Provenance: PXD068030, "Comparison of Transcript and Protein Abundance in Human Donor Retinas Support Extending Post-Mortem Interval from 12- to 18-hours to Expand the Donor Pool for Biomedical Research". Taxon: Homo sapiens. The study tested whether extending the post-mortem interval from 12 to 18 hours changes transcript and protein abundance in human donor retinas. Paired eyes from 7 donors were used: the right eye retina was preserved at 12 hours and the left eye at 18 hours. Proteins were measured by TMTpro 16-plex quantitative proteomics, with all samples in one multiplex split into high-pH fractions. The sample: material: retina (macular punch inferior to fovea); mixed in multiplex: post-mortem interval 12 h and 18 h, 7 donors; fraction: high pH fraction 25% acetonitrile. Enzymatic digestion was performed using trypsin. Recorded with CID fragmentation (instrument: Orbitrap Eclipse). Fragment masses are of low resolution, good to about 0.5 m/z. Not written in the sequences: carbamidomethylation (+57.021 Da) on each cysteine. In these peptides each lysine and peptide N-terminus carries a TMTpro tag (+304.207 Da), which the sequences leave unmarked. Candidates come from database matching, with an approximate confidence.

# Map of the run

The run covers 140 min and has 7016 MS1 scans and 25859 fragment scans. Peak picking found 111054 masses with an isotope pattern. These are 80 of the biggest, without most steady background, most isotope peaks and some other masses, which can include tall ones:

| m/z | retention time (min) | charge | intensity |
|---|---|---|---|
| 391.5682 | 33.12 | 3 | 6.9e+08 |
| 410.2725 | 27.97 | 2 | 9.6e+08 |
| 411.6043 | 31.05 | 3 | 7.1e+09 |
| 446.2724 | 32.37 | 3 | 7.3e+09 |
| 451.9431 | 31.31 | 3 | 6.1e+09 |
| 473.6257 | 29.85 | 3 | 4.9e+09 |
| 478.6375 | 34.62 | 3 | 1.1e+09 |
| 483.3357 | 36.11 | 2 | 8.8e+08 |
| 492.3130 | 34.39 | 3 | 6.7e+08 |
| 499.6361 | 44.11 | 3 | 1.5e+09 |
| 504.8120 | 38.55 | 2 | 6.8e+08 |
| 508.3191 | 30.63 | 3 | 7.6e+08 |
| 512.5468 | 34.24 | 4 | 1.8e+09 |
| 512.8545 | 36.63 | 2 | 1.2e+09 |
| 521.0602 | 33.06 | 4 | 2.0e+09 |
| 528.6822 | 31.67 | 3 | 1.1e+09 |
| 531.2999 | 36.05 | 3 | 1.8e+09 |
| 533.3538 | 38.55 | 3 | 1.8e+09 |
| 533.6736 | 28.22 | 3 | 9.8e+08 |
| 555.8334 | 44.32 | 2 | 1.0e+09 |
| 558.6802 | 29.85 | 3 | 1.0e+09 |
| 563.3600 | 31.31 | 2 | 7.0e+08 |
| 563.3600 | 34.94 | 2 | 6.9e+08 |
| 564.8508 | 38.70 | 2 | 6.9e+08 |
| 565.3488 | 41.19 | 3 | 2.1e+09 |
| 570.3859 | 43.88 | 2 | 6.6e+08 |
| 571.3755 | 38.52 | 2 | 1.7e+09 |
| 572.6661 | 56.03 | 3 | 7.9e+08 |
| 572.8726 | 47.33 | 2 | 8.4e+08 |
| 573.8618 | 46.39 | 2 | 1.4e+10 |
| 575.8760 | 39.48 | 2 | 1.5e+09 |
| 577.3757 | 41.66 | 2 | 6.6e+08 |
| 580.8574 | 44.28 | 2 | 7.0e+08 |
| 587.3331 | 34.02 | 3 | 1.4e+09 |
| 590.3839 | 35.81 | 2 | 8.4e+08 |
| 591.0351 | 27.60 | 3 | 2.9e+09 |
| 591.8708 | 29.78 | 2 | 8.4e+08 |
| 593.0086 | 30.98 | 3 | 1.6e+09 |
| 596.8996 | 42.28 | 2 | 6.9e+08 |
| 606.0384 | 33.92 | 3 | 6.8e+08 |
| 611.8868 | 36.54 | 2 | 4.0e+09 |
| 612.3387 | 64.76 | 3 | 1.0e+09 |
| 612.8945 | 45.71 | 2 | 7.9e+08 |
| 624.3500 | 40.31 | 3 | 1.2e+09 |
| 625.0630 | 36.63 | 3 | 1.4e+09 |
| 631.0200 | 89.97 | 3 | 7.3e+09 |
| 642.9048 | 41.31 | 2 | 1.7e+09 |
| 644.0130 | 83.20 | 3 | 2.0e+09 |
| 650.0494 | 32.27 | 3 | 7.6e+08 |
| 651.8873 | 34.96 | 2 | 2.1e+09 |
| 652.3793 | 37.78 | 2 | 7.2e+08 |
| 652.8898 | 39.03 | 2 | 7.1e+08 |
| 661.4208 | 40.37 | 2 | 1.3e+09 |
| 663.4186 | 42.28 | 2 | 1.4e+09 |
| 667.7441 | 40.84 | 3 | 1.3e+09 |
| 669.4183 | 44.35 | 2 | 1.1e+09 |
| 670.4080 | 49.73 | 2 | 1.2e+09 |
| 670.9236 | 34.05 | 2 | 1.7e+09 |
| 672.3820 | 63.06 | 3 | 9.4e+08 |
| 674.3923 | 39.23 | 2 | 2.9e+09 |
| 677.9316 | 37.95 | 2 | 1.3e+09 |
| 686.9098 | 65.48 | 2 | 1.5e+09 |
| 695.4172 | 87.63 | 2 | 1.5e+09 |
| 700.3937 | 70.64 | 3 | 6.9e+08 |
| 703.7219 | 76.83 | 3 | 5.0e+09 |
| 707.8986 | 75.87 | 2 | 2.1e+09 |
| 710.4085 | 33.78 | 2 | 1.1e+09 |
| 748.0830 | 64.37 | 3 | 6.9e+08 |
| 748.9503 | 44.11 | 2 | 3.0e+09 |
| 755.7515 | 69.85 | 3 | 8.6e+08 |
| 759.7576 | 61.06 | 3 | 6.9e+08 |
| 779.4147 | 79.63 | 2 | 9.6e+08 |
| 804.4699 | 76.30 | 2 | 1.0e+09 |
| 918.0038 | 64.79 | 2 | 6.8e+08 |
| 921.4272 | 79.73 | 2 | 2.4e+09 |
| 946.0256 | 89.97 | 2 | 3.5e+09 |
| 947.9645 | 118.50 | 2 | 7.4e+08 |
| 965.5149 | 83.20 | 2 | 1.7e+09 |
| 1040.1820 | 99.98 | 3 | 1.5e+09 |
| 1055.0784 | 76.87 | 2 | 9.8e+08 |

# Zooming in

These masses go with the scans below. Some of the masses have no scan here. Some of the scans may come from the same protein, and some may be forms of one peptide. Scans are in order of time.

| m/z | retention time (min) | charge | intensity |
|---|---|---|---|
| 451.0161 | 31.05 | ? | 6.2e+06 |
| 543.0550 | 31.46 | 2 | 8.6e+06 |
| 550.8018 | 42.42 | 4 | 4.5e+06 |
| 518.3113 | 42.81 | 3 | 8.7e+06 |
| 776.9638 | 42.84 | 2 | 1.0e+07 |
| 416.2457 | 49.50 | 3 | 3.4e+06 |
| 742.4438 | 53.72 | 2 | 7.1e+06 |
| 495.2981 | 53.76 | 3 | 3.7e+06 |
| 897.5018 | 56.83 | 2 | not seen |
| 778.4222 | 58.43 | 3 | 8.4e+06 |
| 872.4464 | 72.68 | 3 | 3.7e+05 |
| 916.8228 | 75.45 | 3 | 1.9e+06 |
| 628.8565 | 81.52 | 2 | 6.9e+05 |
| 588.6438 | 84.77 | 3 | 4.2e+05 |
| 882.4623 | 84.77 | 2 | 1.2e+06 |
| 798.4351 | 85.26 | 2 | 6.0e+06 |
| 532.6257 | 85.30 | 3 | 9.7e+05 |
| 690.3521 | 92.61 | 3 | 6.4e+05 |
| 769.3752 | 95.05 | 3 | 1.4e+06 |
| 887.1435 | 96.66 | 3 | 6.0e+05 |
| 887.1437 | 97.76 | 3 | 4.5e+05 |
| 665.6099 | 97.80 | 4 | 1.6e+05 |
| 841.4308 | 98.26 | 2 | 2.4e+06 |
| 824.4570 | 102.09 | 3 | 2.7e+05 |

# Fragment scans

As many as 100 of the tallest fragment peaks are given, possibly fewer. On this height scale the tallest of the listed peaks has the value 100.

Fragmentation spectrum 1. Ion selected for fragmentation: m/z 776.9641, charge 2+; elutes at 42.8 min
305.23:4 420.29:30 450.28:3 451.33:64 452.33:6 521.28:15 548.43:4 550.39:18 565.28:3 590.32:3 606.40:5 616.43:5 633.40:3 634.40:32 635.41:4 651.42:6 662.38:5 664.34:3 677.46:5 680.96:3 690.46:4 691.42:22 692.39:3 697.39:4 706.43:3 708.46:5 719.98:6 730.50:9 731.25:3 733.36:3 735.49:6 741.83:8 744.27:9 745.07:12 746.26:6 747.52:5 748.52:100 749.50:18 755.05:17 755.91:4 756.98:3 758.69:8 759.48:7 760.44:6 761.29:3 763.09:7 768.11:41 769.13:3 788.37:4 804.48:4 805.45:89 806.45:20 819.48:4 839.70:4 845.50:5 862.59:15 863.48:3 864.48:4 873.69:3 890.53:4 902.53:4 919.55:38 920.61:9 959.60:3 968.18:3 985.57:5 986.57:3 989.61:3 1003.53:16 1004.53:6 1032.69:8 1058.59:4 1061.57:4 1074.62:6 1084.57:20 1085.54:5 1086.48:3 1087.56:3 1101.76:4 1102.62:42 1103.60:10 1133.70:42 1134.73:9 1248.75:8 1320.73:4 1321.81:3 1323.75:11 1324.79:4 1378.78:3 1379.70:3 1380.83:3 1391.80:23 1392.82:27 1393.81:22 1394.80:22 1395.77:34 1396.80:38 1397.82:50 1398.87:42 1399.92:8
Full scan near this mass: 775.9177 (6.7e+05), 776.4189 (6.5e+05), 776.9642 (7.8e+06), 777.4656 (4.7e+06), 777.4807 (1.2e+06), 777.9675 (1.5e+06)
Fragment matches: 420.29 -> b1 | 451.33 -> y1 | 452.33 -> y1 isotope | 521.28 -> b2 | 550.39 -> y2 | 606.40 -> a3 | 616.43 -> b3-H2O | 633.40 -> y3-H2O | 634.40 -> b3 | 635.41 -> b3 isotope | 651.42 -> y3 | 691.42 -> b4 | 692.39 -> b4 isotope | 730.50 -> y4-H2O | 748.52 -> y4 | 749.50 -> y4 isotope | 768.11 -> p-H2O^2 | 788.37 -> b5-NH3 | 805.45 -> b5 | 806.45 -> b5 isotope | 845.50 -> y5-NH3 | 862.59 -> y5 | 863.48 -> y5 isotope | 919.55 -> y6 | 920.61 -> y6 isotope | 985.57 -> b7-H2O | 1003.53 -> b7 | 1004.53 -> b7 isotope | 1032.69 -> y7 | 1074.62 -> a8 | 1084.57 -> b8-H2O | 1102.62 -> b8 | 1103.60 -> b8 isotope | 1133.70 -> y8 | 1134.73 -> y8 isotope
Interpretation: DTLGNPTVK (confidence 0.99)

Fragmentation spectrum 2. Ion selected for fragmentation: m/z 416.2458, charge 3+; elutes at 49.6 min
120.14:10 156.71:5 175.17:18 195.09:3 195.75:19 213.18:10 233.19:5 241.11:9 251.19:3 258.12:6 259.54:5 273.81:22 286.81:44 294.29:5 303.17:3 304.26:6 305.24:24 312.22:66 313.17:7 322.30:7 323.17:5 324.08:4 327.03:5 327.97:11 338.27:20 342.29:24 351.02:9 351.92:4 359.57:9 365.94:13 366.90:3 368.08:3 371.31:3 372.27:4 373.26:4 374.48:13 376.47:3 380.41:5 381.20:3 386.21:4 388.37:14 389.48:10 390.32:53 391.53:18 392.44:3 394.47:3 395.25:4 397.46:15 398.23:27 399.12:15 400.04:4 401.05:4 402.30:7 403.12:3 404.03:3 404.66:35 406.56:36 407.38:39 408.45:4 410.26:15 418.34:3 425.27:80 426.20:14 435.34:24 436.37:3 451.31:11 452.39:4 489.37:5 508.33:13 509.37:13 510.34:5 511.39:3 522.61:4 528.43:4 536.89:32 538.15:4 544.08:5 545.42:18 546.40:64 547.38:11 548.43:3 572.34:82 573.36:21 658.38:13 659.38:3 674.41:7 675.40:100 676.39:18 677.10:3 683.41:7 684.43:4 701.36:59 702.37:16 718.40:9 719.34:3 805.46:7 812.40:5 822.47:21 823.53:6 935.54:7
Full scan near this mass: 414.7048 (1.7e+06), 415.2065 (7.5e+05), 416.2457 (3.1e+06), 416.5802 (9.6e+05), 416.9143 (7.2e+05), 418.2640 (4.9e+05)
Fragment matches: 120.14 -> F immonium | 175.17 -> y1 | 213.18 -> y3^2 | 286.81 -> y4^2 | 312.22 -> y2 | 342.29 -> y5-H2O^2 | 390.32 -> a1 | 410.26 -> p-H2O^3 | 418.34 -> b1 | 425.27 -> y3 | 426.20 -> y3 isotope | 536.89 -> b6^2 | 546.40 -> b2 | 547.38 -> b2 isotope | 572.34 -> y4 | 573.36 -> y4 isotope | 658.38 -> b3-NH3 | 659.38 -> b3-NH3 isotope | 675.40 -> b3 | 676.39 -> b3 isotope | 701.36 -> y5 | 702.37 -> y5 isotope | 822.47 -> b4 | 823.53 -> b4 isotope | 935.54 -> b5
Interpretation: IQEFIHR (confidence 0.99)

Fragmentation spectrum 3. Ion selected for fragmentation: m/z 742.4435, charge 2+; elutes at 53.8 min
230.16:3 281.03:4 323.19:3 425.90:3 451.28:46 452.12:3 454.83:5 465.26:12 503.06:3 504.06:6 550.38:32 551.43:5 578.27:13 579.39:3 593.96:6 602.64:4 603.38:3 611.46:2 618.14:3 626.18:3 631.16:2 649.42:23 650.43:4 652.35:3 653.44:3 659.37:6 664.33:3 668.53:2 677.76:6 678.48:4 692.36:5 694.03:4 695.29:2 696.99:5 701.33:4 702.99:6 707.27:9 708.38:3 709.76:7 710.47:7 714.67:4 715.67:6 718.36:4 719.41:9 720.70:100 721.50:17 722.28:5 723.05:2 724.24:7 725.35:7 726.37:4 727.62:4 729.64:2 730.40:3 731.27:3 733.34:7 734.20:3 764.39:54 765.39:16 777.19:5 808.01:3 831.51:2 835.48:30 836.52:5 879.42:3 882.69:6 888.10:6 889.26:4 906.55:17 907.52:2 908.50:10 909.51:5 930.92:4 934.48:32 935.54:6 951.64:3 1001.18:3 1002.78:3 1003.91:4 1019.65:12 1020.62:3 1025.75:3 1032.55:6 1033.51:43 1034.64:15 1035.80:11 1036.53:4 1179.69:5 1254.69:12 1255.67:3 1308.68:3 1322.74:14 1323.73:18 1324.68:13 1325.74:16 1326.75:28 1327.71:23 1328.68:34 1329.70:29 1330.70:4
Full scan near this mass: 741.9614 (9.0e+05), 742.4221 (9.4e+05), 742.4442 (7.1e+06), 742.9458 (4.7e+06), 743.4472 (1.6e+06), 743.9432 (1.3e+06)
Fragment matches: 451.28 -> y1 | 452.12 -> y1 isotope | 465.26 -> b1 | 550.38 -> y2 | 551.43 -> y2 isotope | 578.27 -> b2 | 579.39 -> b2 isotope | 649.42 -> y3 or b3 | 720.70 -> y4 | 764.39 -> b4 | 765.39 -> b4 isotope | 835.48 -> y5 | 836.52 -> y5 isotope | 906.55 -> y6 | 907.52 -> y6 isotope | 934.48 -> b6 | 935.54 -> b6 isotope | 1019.65 -> y7 | 1020.62 -> y7 isotope | 1033.51 -> b7 | 1034.64 -> b7 isotope
Interpretation: CLADAVVK (confidence 0.99)

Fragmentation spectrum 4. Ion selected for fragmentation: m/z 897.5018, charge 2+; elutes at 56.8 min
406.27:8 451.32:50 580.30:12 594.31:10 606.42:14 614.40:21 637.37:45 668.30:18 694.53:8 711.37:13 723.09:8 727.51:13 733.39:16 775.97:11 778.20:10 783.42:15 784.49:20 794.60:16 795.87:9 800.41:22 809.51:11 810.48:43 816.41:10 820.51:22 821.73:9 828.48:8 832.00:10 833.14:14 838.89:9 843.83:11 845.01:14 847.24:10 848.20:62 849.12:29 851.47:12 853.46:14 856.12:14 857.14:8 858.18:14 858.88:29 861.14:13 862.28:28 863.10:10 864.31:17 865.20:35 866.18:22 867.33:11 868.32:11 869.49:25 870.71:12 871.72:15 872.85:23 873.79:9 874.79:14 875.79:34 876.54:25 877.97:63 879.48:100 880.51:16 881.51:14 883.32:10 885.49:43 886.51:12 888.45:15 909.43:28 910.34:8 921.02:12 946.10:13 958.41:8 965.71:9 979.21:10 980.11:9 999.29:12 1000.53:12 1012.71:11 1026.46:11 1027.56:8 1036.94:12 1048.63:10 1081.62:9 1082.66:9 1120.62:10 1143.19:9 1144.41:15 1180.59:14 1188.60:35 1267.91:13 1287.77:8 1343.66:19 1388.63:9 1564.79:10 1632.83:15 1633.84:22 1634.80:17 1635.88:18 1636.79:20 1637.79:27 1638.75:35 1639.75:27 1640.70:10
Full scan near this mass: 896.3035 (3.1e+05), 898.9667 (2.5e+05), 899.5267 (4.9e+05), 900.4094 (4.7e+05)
Fragment matches: 406.27 -> b1 | 451.32 -> y1 | 606.42 -> b3 | 614.40 -> y2 | 727.51 -> y3 | 810.48 -> y4-H2O | 828.48 -> y4 | 885.49 -> y5 | 886.51 -> y5 isotope | 888.45 -> p-H2O^2 | 909.43 -> b6 | 910.34 -> b6 isotope | 1000.53 -> y6 | 1180.59 -> b9 | 1188.60 -> y8 | 1287.77 -> y9 | 1343.66 -> b10 | 1388.63 -> y10
Interpretation: TTVGMDGTLYK (confidence 0.99)

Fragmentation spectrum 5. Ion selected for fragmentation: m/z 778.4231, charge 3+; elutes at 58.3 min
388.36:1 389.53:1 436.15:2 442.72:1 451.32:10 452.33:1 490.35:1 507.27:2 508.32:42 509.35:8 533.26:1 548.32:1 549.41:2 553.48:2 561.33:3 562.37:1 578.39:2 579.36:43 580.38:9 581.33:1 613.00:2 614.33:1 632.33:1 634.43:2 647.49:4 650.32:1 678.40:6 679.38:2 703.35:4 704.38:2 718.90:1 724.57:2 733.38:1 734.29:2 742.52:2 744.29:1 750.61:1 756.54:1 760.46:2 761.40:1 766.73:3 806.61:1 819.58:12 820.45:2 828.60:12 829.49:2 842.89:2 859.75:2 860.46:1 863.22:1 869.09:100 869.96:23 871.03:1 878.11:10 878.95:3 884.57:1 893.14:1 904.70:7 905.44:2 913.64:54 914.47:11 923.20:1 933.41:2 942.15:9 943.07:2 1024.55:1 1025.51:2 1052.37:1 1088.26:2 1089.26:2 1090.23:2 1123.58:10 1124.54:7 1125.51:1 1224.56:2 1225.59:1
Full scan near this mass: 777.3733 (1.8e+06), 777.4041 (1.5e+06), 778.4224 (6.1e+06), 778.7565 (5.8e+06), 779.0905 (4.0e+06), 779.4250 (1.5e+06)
Fragment matches: 451.32 -> y1 | 452.33 -> y1 isotope | 508.32 -> y2 | 509.35 -> y2 isotope | 561.33 -> y3-H2O | 579.36 -> y3 | 580.38 -> y3 isotope | 613.00 -> b9^2 | 678.40 -> y4 | 742.52 -> b12^2 | 819.58 -> b14-H2O^2 | 828.60 -> b14^2 | 869.09 -> b15-H2O^2 | 878.11 -> b15^2 | 905.44 -> b6-H2O | 913.64 -> b16^2 | 942.15 -> b17^2 | 1123.58 -> b8 | 1124.54 -> b8 isotope
Interpretation: MLTGDTTVTSGDATVAGK (confidence 0.99)

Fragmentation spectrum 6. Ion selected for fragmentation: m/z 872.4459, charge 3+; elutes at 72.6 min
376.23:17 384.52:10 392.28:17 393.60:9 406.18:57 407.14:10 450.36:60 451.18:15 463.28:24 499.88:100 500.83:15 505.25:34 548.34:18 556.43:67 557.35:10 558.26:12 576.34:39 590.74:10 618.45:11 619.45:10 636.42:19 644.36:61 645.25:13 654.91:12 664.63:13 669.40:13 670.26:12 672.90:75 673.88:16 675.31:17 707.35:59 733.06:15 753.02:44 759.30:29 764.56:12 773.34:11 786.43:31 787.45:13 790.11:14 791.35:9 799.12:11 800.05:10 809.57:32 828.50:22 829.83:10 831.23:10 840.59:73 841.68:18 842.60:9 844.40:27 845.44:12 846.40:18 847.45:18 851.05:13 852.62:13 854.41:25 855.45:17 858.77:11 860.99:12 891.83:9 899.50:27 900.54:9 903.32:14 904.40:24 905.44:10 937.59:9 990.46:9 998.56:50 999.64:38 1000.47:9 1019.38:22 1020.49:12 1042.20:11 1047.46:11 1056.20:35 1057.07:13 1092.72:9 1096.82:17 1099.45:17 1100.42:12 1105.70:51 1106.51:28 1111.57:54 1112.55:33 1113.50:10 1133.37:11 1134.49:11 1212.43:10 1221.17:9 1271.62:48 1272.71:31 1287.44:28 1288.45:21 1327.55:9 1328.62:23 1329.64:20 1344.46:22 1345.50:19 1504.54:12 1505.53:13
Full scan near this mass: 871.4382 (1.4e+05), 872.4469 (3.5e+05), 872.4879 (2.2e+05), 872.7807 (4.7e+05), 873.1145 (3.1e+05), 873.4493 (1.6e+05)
Fragment matches: -
Interpretation: none found

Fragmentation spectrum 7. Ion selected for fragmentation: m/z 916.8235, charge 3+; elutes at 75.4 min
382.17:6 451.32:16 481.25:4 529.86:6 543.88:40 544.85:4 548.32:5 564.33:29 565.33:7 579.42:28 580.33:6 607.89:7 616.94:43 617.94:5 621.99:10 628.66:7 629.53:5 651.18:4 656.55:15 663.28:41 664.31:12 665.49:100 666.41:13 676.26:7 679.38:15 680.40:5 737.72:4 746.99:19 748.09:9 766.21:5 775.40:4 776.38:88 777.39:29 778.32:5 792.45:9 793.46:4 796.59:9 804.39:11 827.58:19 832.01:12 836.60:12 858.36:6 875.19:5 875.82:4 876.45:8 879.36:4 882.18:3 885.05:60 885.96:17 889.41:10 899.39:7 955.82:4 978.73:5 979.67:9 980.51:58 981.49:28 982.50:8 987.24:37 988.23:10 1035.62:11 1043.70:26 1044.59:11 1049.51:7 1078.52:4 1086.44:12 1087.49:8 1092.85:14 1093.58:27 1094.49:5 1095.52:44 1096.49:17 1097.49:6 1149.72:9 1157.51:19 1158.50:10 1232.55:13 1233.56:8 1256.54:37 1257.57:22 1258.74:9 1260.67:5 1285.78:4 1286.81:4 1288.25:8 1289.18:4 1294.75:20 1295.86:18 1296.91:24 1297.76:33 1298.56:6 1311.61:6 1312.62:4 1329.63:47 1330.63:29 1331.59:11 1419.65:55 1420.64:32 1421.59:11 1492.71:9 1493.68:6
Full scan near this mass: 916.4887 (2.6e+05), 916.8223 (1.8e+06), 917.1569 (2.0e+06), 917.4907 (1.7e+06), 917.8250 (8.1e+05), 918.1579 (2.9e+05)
Fragment matches: 451.32 -> y1 | 543.88 -> b7^2 | 564.33 -> y2 | 565.33 -> y2 isotope | 579.42 -> b8^2 | 616.94 -> y8^2 | 663.28 -> b3 | 664.31 -> b3 isotope | 665.49 -> y9^2 | 679.38 -> y3 | 680.40 -> y3 isotope | 746.99 -> y10^2 | 775.40 -> y4-NH3 | 776.38 -> b4 | 777.39 -> b4 isotope | 792.45 -> y4 | 793.46 -> y4 isotope | 796.59 -> y11^2 | 827.58 -> b12^2 | 832.01 -> y12^2 | 875.82 -> b13-H2O^2 | 885.05 -> b13^2 | 980.51 -> y6 | 981.49 -> y6 isotope | 987.24 -> y15^2 | 1035.62 -> b16^2 | 1043.70 -> y16^2 | 1078.52 -> y7-NH3 | 1086.44 -> b7 | 1087.49 -> b7 isotope | 1095.52 -> y7 | 1096.49 -> y7 isotope | 1149.72 -> b18^2 | 1157.51 -> b8 | 1158.50 -> b8 isotope | 1232.55 -> y8 | 1233.56 -> y8 isotope | 1256.54 -> b9 | 1257.57 -> b9 isotope | 1311.61 -> y9-H2O | 1329.63 -> y9 | 1330.63 -> y9 isotope | 1419.65 -> b10 | 1420.64 -> b10 isotope | 1492.71 -> y10 | 1493.68 -> y10 isotope
Interpretation: NEDIPNVAVYPHN[Deamidated]GMIDLK (confidence 0.99)

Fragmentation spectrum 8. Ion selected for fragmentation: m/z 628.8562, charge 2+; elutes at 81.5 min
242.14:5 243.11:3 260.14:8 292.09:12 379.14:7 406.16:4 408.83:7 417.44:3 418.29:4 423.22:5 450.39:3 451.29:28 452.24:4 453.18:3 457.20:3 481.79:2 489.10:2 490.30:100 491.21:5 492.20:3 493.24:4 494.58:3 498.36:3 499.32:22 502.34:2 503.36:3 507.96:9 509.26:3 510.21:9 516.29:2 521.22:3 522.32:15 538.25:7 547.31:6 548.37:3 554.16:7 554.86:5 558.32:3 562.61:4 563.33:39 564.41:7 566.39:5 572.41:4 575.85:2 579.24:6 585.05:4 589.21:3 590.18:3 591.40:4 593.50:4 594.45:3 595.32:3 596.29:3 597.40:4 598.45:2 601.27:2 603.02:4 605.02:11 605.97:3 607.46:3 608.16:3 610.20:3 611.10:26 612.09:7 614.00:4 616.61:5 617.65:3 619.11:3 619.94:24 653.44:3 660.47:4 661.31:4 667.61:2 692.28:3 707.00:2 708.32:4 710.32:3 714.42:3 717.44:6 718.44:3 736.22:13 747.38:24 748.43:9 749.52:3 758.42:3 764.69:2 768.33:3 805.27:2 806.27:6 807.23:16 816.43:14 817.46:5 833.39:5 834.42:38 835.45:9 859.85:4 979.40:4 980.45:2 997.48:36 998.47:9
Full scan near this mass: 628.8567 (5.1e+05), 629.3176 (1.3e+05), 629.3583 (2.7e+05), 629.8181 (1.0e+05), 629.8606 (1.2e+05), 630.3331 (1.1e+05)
Fragment matches: 242.14 -> y2-H2O | 260.14 -> y2 | 406.16 -> y3-NH3 | 418.29 -> b1 | 423.22 -> y3 | 510.21 -> y4 | 547.31 -> b2 | 619.94 -> p-H2O^2 | 692.28 -> y6-H2O | 710.32 -> y6 | 747.38 -> b4 | 748.43 -> b4 isotope | 816.43 -> b5-H2O | 817.46 -> b5-H2O isotope | 834.42 -> b5 | 835.45 -> b5 isotope | 997.48 -> b6 | 998.47 -> b6 isotope
Interpretation: LESLSYQL (confidence 0.98)

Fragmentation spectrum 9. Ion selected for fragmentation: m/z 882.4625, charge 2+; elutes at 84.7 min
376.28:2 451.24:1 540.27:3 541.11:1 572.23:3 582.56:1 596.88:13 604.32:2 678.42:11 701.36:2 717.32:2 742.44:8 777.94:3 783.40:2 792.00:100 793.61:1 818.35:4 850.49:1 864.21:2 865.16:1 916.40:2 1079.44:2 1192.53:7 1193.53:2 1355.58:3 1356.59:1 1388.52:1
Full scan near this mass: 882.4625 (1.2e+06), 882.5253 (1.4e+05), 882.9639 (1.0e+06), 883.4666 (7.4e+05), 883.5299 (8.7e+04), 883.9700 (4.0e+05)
Fragment matches: 572.23 -> y4 | 701.36 -> b4 | 916.40 -> b6 | 1079.44 -> b7 | 1192.53 -> b8 | 1193.53 -> b8 isotope | 1355.58 -> b9 | 1356.59 -> b9 isotope
Interpretation: APEVSQYIYQVY (confidence 0.90)

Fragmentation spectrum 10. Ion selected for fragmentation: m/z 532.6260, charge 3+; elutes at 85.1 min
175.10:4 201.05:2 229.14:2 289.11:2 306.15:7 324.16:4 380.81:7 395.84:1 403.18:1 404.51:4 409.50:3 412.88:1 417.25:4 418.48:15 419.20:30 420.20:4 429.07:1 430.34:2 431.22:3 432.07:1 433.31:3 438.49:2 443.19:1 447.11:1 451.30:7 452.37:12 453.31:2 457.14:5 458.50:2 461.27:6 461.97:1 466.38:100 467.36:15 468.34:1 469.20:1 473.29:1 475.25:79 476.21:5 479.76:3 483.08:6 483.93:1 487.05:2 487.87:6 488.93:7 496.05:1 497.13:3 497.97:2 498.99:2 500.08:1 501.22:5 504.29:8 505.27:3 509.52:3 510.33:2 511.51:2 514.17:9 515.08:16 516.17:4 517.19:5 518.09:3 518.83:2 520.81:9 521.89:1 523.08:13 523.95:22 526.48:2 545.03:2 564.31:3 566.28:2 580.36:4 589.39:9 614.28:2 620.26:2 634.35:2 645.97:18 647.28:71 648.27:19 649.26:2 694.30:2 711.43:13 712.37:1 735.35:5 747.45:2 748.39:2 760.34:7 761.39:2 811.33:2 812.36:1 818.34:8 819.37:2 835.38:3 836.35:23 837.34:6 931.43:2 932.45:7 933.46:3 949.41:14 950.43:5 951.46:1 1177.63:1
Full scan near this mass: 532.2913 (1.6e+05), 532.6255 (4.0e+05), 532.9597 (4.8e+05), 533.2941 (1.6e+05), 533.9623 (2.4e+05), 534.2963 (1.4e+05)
Fragment matches: 175.10 -> y1 | 306.15 -> y2 | 324.16 -> y5^2 | 380.81 -> y6^2 | 418.48 -> b5^2 | 419.20 -> y3 | 420.20 -> y3 isotope | 431.22 -> y7^2 | 466.38 -> b6-H2O^2 | 475.25 -> b6^2 | 488.93 -> y8^2 | 517.19 -> y4-NH3 | 589.39 -> b8^2 | 620.26 -> b3 | 645.97 -> b9^2 | 647.28 -> y5 | 648.27 -> y5 isotope | 711.43 -> b10^2 | 735.35 -> b4 | 760.34 -> y6 | 761.39 -> y6 isotope | 818.34 -> b5-H2O | 819.37 -> b5-H2O isotope | 836.35 -> b5 | 837.34 -> b5 isotope | 931.43 -> b6-H2O | 949.41 -> b6 | 950.43 -> b6 isotope
Interpretation: LSDDTLLDIMR (confidence 0.99)

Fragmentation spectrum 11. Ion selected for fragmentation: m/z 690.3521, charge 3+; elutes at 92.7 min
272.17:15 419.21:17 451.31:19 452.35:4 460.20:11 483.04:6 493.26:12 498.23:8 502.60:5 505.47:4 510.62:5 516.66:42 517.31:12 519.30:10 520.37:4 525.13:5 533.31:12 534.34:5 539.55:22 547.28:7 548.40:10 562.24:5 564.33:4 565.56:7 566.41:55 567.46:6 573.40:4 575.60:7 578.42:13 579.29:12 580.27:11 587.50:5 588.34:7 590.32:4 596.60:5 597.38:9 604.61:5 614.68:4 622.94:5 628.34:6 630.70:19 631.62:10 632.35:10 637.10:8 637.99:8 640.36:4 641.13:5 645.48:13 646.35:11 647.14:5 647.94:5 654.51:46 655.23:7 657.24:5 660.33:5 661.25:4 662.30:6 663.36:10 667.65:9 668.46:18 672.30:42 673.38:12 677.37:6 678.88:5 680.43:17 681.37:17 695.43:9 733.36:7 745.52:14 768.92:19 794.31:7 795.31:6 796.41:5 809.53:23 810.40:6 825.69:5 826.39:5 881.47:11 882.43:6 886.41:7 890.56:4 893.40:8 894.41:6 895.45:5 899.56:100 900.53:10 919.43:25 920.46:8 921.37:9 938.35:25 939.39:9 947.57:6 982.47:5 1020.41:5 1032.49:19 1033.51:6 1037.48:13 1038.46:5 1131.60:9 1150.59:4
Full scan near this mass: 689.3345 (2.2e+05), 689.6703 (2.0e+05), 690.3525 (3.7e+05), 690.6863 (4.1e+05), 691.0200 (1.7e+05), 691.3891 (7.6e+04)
Fragment matches: 272.17 -> y2 | 419.21 -> y3 or b1 | 516.66 -> b6^2 | 519.30 -> a2 or y8^2 | 533.31 -> y4 | 534.34 -> y4 isotope | 547.28 -> b2 | 566.41 -> b7^2 | 640.36 -> y10^2 | 662.30 -> y5-H2O | 680.43 -> y5 | 695.43 -> b9^2 | 733.36 -> b3 | 768.92 -> b10^2 | 899.56 -> b12^2 | 919.43 -> b5 | 920.46 -> b5 isotope | 921.37 -> y7-NH3 | 938.35 -> y7 | 939.39 -> y7 isotope | 1032.49 -> b6 | 1033.51 -> b6 isotope | 1037.48 -> y8 | 1038.46 -> y8 isotope | 1131.60 -> b7 | 1150.59 -> y9
Interpretation: NQWGEIVEEFNFPR (confidence 0.99)

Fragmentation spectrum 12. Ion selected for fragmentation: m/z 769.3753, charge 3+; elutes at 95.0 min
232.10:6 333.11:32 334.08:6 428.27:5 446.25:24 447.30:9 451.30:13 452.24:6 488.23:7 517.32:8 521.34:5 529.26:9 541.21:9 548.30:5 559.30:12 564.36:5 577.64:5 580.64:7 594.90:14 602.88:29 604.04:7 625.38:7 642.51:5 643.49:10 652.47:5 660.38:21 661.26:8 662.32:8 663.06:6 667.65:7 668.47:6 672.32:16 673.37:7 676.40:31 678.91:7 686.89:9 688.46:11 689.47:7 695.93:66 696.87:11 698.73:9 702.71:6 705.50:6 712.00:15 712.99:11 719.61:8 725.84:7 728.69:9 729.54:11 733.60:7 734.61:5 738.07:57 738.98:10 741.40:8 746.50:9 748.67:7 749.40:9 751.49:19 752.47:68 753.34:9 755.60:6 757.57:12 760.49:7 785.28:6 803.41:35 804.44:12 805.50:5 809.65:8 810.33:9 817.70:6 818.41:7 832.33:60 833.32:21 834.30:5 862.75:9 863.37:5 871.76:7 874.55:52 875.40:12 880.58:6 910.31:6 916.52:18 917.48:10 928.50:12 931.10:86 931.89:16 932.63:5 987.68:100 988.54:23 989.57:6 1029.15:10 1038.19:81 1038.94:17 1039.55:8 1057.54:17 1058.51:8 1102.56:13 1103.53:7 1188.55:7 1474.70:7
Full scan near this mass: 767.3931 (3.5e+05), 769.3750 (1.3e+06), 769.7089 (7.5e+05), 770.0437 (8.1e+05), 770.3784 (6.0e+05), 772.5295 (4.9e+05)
Fragment matches: 232.10 -> y2 | 333.11 -> y3 | 428.27 -> y4-H2O | 446.25 -> y4 | 447.30 -> y4 isotope | 529.26 -> b6^2 | 559.30 -> y5 | 602.88 -> b7^2 | 625.38 -> y11^2 | 660.38 -> b8^2 | 672.32 -> b3 | 673.37 -> b3 isotope | 686.89 -> b9-H2O^2 | 688.46 -> y6 | 695.93 -> b9^2 | 738.07 -> y13^2 | 752.47 -> b10^2 | 803.41 -> y7 | 804.44 -> y7 isotope | 810.33 -> b11^2 | 832.33 -> b4 | 833.32 -> b4 isotope | 874.55 -> b12^2 | 916.52 -> y8 | 917.48 -> y8 isotope | 931.10 -> b13^2 | 987.68 -> b14^2 | 1029.15 -> b15-H2O^2 | 1038.19 -> b15^2 | 1057.54 -> b6 or b16-H2O^2 | 1102.56 -> y10 | 1103.53 -> y10 isotope | 1474.70 -> y13
Interpretation: M[Oxidation]GYCPQFDAIDELLTGR (confidence 0.99)

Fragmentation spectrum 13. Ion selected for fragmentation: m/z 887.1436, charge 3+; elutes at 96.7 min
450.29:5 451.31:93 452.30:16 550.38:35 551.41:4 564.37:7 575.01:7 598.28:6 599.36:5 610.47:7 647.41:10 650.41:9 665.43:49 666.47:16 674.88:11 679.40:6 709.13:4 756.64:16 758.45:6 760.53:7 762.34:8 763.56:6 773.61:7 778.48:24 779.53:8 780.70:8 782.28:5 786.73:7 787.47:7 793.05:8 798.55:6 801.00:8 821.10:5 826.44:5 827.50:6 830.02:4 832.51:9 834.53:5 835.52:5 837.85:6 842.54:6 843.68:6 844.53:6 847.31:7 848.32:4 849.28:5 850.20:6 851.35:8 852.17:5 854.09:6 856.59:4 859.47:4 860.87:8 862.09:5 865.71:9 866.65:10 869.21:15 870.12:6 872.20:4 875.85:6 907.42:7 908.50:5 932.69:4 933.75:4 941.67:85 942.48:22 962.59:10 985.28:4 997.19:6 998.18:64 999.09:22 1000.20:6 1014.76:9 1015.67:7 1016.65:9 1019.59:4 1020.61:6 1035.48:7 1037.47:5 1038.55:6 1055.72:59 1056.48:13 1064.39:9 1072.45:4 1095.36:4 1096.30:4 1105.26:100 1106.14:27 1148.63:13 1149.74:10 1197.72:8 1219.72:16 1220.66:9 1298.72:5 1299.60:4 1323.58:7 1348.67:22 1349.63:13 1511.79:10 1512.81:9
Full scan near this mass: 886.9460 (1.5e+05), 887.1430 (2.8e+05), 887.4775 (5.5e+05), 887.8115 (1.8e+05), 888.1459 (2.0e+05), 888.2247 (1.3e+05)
Fragment matches: 451.31 -> y1 | 452.30 -> y1 isotope | 550.38 -> y2 | 551.41 -> y2 isotope | 647.41 -> y3-H2O or y8-H2O^2 | 650.41 -> b3 | 665.43 -> y3 | 666.47 -> y3 isotope | 674.88 -> b9^2 | 756.64 -> y10^2 or b10^2 | 762.34 -> b4-NH3 | 778.48 -> y4 | 779.53 -> y4 isotope | 907.42 -> b5 | 908.50 -> b5 isotope | 941.67 -> b13^2 | 998.18 -> b14^2 | 1020.61 -> y6 | 1035.48 -> b6 | 1055.72 -> b15^2 | 1105.26 -> b16^2 | 1148.63 -> y7 or b7 | 1219.72 -> b8 | 1220.66 -> b8 isotope | 1348.67 -> b9 | 1349.63 -> b9 isotope | 1511.79 -> y10 or b10
Interpretation: DVMQ[Deamidated]QQLAEYQELLDVK (confidence 0.90)

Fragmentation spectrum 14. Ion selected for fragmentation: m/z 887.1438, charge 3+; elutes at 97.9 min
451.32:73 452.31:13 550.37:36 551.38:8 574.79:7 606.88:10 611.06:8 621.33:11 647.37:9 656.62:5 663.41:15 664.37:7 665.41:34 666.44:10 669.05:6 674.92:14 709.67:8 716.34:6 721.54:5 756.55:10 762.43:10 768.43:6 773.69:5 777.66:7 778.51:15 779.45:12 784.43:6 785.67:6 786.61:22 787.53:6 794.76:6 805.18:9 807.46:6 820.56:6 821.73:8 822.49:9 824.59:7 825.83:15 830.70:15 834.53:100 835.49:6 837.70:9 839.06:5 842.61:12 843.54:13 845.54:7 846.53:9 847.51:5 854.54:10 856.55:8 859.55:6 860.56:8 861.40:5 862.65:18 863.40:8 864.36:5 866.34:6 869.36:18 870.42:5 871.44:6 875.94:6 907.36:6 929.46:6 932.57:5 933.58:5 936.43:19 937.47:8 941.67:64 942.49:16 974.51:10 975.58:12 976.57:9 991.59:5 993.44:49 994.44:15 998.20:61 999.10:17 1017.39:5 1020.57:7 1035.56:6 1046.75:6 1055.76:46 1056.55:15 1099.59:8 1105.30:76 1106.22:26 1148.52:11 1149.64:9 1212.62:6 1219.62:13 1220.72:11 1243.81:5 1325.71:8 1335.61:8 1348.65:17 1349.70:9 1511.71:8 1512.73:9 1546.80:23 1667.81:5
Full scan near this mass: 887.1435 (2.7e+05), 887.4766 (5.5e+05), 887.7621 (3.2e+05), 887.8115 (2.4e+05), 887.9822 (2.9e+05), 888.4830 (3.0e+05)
Same precursor as scan 13. Shared peaks include that scan's b14^2, b15^2, b16^2, y1, y2, y3, y4 and y6.
Fragment matches: 451.32 -> y1 | 452.31 -> y1 isotope | 550.37 -> y2 | 551.38 -> y2 isotope | 647.37 -> y3-H2O or y8-H2O^2 | 656.62 -> y8^2 | 665.41 -> y3 | 666.44 -> y3 isotope | 674.92 -> b9^2 | 756.55 -> y10^2 or b10^2 | 762.43 -> b4-NH3 | 778.51 -> y4 | 820.56 -> b11^2 | 875.94 -> b12-H2O^2 | 907.36 -> b5 | 941.67 -> b13^2 | 998.20 -> b14^2 | 1020.57 -> y6 | 1035.56 -> b6 | 1055.76 -> b15^2 | 1105.30 -> b16^2 | 1148.52 -> b7 | 1149.64 -> b7 isotope | 1219.62 -> b8 | 1220.72 -> b8 isotope | 1348.65 -> b9 | 1349.70 -> b9 isotope | 1511.71 -> b10 | 1512.73 -> b10 isotope
Interpretation: DVMQ[Deamidated]QQLAEYQELLDVK (confidence 0.90)

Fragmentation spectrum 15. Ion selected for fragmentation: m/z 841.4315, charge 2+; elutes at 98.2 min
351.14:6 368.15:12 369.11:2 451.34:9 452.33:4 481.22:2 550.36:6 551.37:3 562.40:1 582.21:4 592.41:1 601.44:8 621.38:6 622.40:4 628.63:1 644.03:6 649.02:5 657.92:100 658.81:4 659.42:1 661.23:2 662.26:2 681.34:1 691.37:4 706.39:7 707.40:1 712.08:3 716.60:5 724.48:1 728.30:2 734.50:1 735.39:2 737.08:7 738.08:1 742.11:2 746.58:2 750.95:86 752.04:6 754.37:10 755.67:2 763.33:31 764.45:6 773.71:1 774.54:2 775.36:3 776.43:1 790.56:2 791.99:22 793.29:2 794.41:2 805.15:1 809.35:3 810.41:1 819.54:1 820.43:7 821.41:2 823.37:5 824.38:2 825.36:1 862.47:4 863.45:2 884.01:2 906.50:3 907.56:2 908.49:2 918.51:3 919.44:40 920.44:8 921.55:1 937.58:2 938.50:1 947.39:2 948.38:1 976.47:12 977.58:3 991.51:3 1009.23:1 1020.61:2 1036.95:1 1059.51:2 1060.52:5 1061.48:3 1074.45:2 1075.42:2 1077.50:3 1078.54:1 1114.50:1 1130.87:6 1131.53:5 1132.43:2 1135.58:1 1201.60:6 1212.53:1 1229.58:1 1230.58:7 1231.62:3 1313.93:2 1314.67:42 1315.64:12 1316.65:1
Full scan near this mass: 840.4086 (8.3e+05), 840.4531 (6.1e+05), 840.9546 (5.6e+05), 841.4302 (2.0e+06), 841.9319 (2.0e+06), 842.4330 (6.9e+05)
Fragment matches: 351.14 -> y2-NH3 | 368.15 -> y2 | 369.11 -> y2 isotope | 691.37 -> b3 | 706.39 -> y5 | 707.40 -> y5 isotope | 763.33 -> y6 | 764.45 -> y6 isotope | 820.43 -> b4 | 821.41 -> b4 isotope | 862.47 -> y7 | 863.45 -> y7 isotope | 919.44 -> b5 | 920.44 -> b5 isotope | 976.47 -> b6 | 977.58 -> b6 isotope | 991.51 -> y8 | 1201.60 -> b8 | 1314.67 -> b9 | 1315.64 -> b9 isotope
Interpretation: AWEEVGPQIWY (confidence 0.99)

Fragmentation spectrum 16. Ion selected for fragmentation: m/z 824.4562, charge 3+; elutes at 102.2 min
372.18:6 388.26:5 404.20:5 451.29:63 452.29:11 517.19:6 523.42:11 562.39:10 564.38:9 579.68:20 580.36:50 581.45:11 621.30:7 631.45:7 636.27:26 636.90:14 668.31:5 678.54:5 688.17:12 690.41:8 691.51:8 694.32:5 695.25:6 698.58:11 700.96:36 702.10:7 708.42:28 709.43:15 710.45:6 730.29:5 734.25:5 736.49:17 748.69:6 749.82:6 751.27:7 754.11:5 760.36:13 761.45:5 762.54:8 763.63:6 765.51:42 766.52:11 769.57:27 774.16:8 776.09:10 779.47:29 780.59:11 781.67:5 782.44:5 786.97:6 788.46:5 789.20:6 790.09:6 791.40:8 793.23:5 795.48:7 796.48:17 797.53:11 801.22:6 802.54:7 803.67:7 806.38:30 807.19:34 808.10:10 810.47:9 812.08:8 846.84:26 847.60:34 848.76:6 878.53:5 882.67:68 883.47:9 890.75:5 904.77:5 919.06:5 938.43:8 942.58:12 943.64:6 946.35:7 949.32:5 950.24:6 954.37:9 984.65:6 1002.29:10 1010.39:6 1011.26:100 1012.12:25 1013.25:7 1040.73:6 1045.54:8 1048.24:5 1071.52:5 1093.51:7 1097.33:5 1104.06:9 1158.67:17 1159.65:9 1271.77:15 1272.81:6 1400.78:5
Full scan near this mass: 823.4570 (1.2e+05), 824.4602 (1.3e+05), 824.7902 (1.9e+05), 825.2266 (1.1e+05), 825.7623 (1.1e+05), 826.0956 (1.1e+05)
Fragment matches: 404.20 -> b1 | 451.29 -> y1 | 452.29 -> y1 isotope | 523.42 -> b8^2 | 562.39 -> y2-H2O | 580.36 -> y2 | 581.45 -> y2 isotope | 631.45 -> b4 | 636.27 -> b10^2 | 690.41 -> y3-H2O | 700.96 -> b11^2 | 708.42 -> y3 | 709.43 -> y3 isotope | 760.36 -> b5 | 765.51 -> b12^2 | 779.47 -> y4 | 780.59 -> y4 isotope | 807.19 -> y11^2 | 846.84 -> b13^2 | 882.67 -> b14^2 | 942.58 -> y5 | 943.64 -> y5 isotope | 1011.26 -> b16^2 | 1045.54 -> b8 | 1071.52 -> y6 | 1158.67 -> b9 | 1159.65 -> b9 isotope | 1271.77 -> b10 | 1272.81 -> b10 isotope | 1400.78 -> b11
Interpretation: VLGGEVDALLEEYAQEK (confidence 0.99)

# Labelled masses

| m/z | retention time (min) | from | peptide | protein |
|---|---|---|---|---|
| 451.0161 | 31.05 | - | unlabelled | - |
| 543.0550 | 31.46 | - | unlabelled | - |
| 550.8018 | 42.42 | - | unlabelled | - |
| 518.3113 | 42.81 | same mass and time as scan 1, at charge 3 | DTLGNPTVK | ABCA4 |
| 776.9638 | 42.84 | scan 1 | DTLGNPTVK | ABCA4 |
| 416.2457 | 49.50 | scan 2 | IQEFIHR | ABCA4 |
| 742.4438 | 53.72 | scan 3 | CLADAVVK | MICOS10 |
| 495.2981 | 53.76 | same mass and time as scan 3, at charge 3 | CLADAVVK | MICOS10 |
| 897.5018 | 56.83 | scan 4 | TTVGMDGTLYK | HKDC1 |
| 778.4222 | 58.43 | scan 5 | MLTGDTTVTSGDATVAGK | ABCA4 |
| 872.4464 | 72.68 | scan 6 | unlabelled | - |
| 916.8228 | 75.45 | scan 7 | NEDIPNVAVYPHN[Deamidated]GMIDLK | ATP1B3 |
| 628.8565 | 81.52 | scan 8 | LESLSYQL | LMNB2 |
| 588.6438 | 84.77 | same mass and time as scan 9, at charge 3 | APEVSQYIYQVY | AP2B1 |
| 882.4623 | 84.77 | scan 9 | APEVSQYIYQVY | AP2B1 |
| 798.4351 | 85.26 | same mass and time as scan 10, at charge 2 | LSDDTLLDIMR | HKDC1 |
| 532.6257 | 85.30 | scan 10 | LSDDTLLDIMR | HKDC1 |
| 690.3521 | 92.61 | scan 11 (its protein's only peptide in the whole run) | NQWGEIVEEFNFPR | ARID2 (rests on one peptide) |
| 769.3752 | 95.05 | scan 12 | M[Oxidation]GYCPQFDAIDELLTGR | ABCA4 |
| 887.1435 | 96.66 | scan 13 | DVMQ[Deamidated]QQLAEYQELLDVK | LMNB2 |
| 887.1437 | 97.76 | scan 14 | DVMQ[Deamidated]QQLAEYQELLDVK | LMNB2 |
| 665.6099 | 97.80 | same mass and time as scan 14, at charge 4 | DVMQ[Deamidated]QQLAEYQELLDVK | LMNB2 |
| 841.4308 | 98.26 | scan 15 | AWEEVGPQIWY | ABCA4 |
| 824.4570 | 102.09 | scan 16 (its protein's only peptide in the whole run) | VLGGEVDALLEEYAQEK | RMI1 (rests on one peptide) |

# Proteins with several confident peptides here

- Scans 1, 2, 5, 12 and 15: 5 peptides of Retinal-specific phospholipid-transporting ATPase ABCA4 (ABCA4, P78363). These scans cover residues 284-290, 430-440, 453-461, 1984-2001 and 2014-2030 of its 2273 residues.
- Scans 4 and 10: 2 peptides of Hexokinase HKDC1 (HKDC1, Q2TB90). These scans cover residues 31-41 and 408-418 of its 917 residues.
- Scans 8, 13 and 14: 2 peptides of Lamin-B2 (LMNB2, Q03252). These scans cover residues 314-321 and 365-381 of its 620 residues.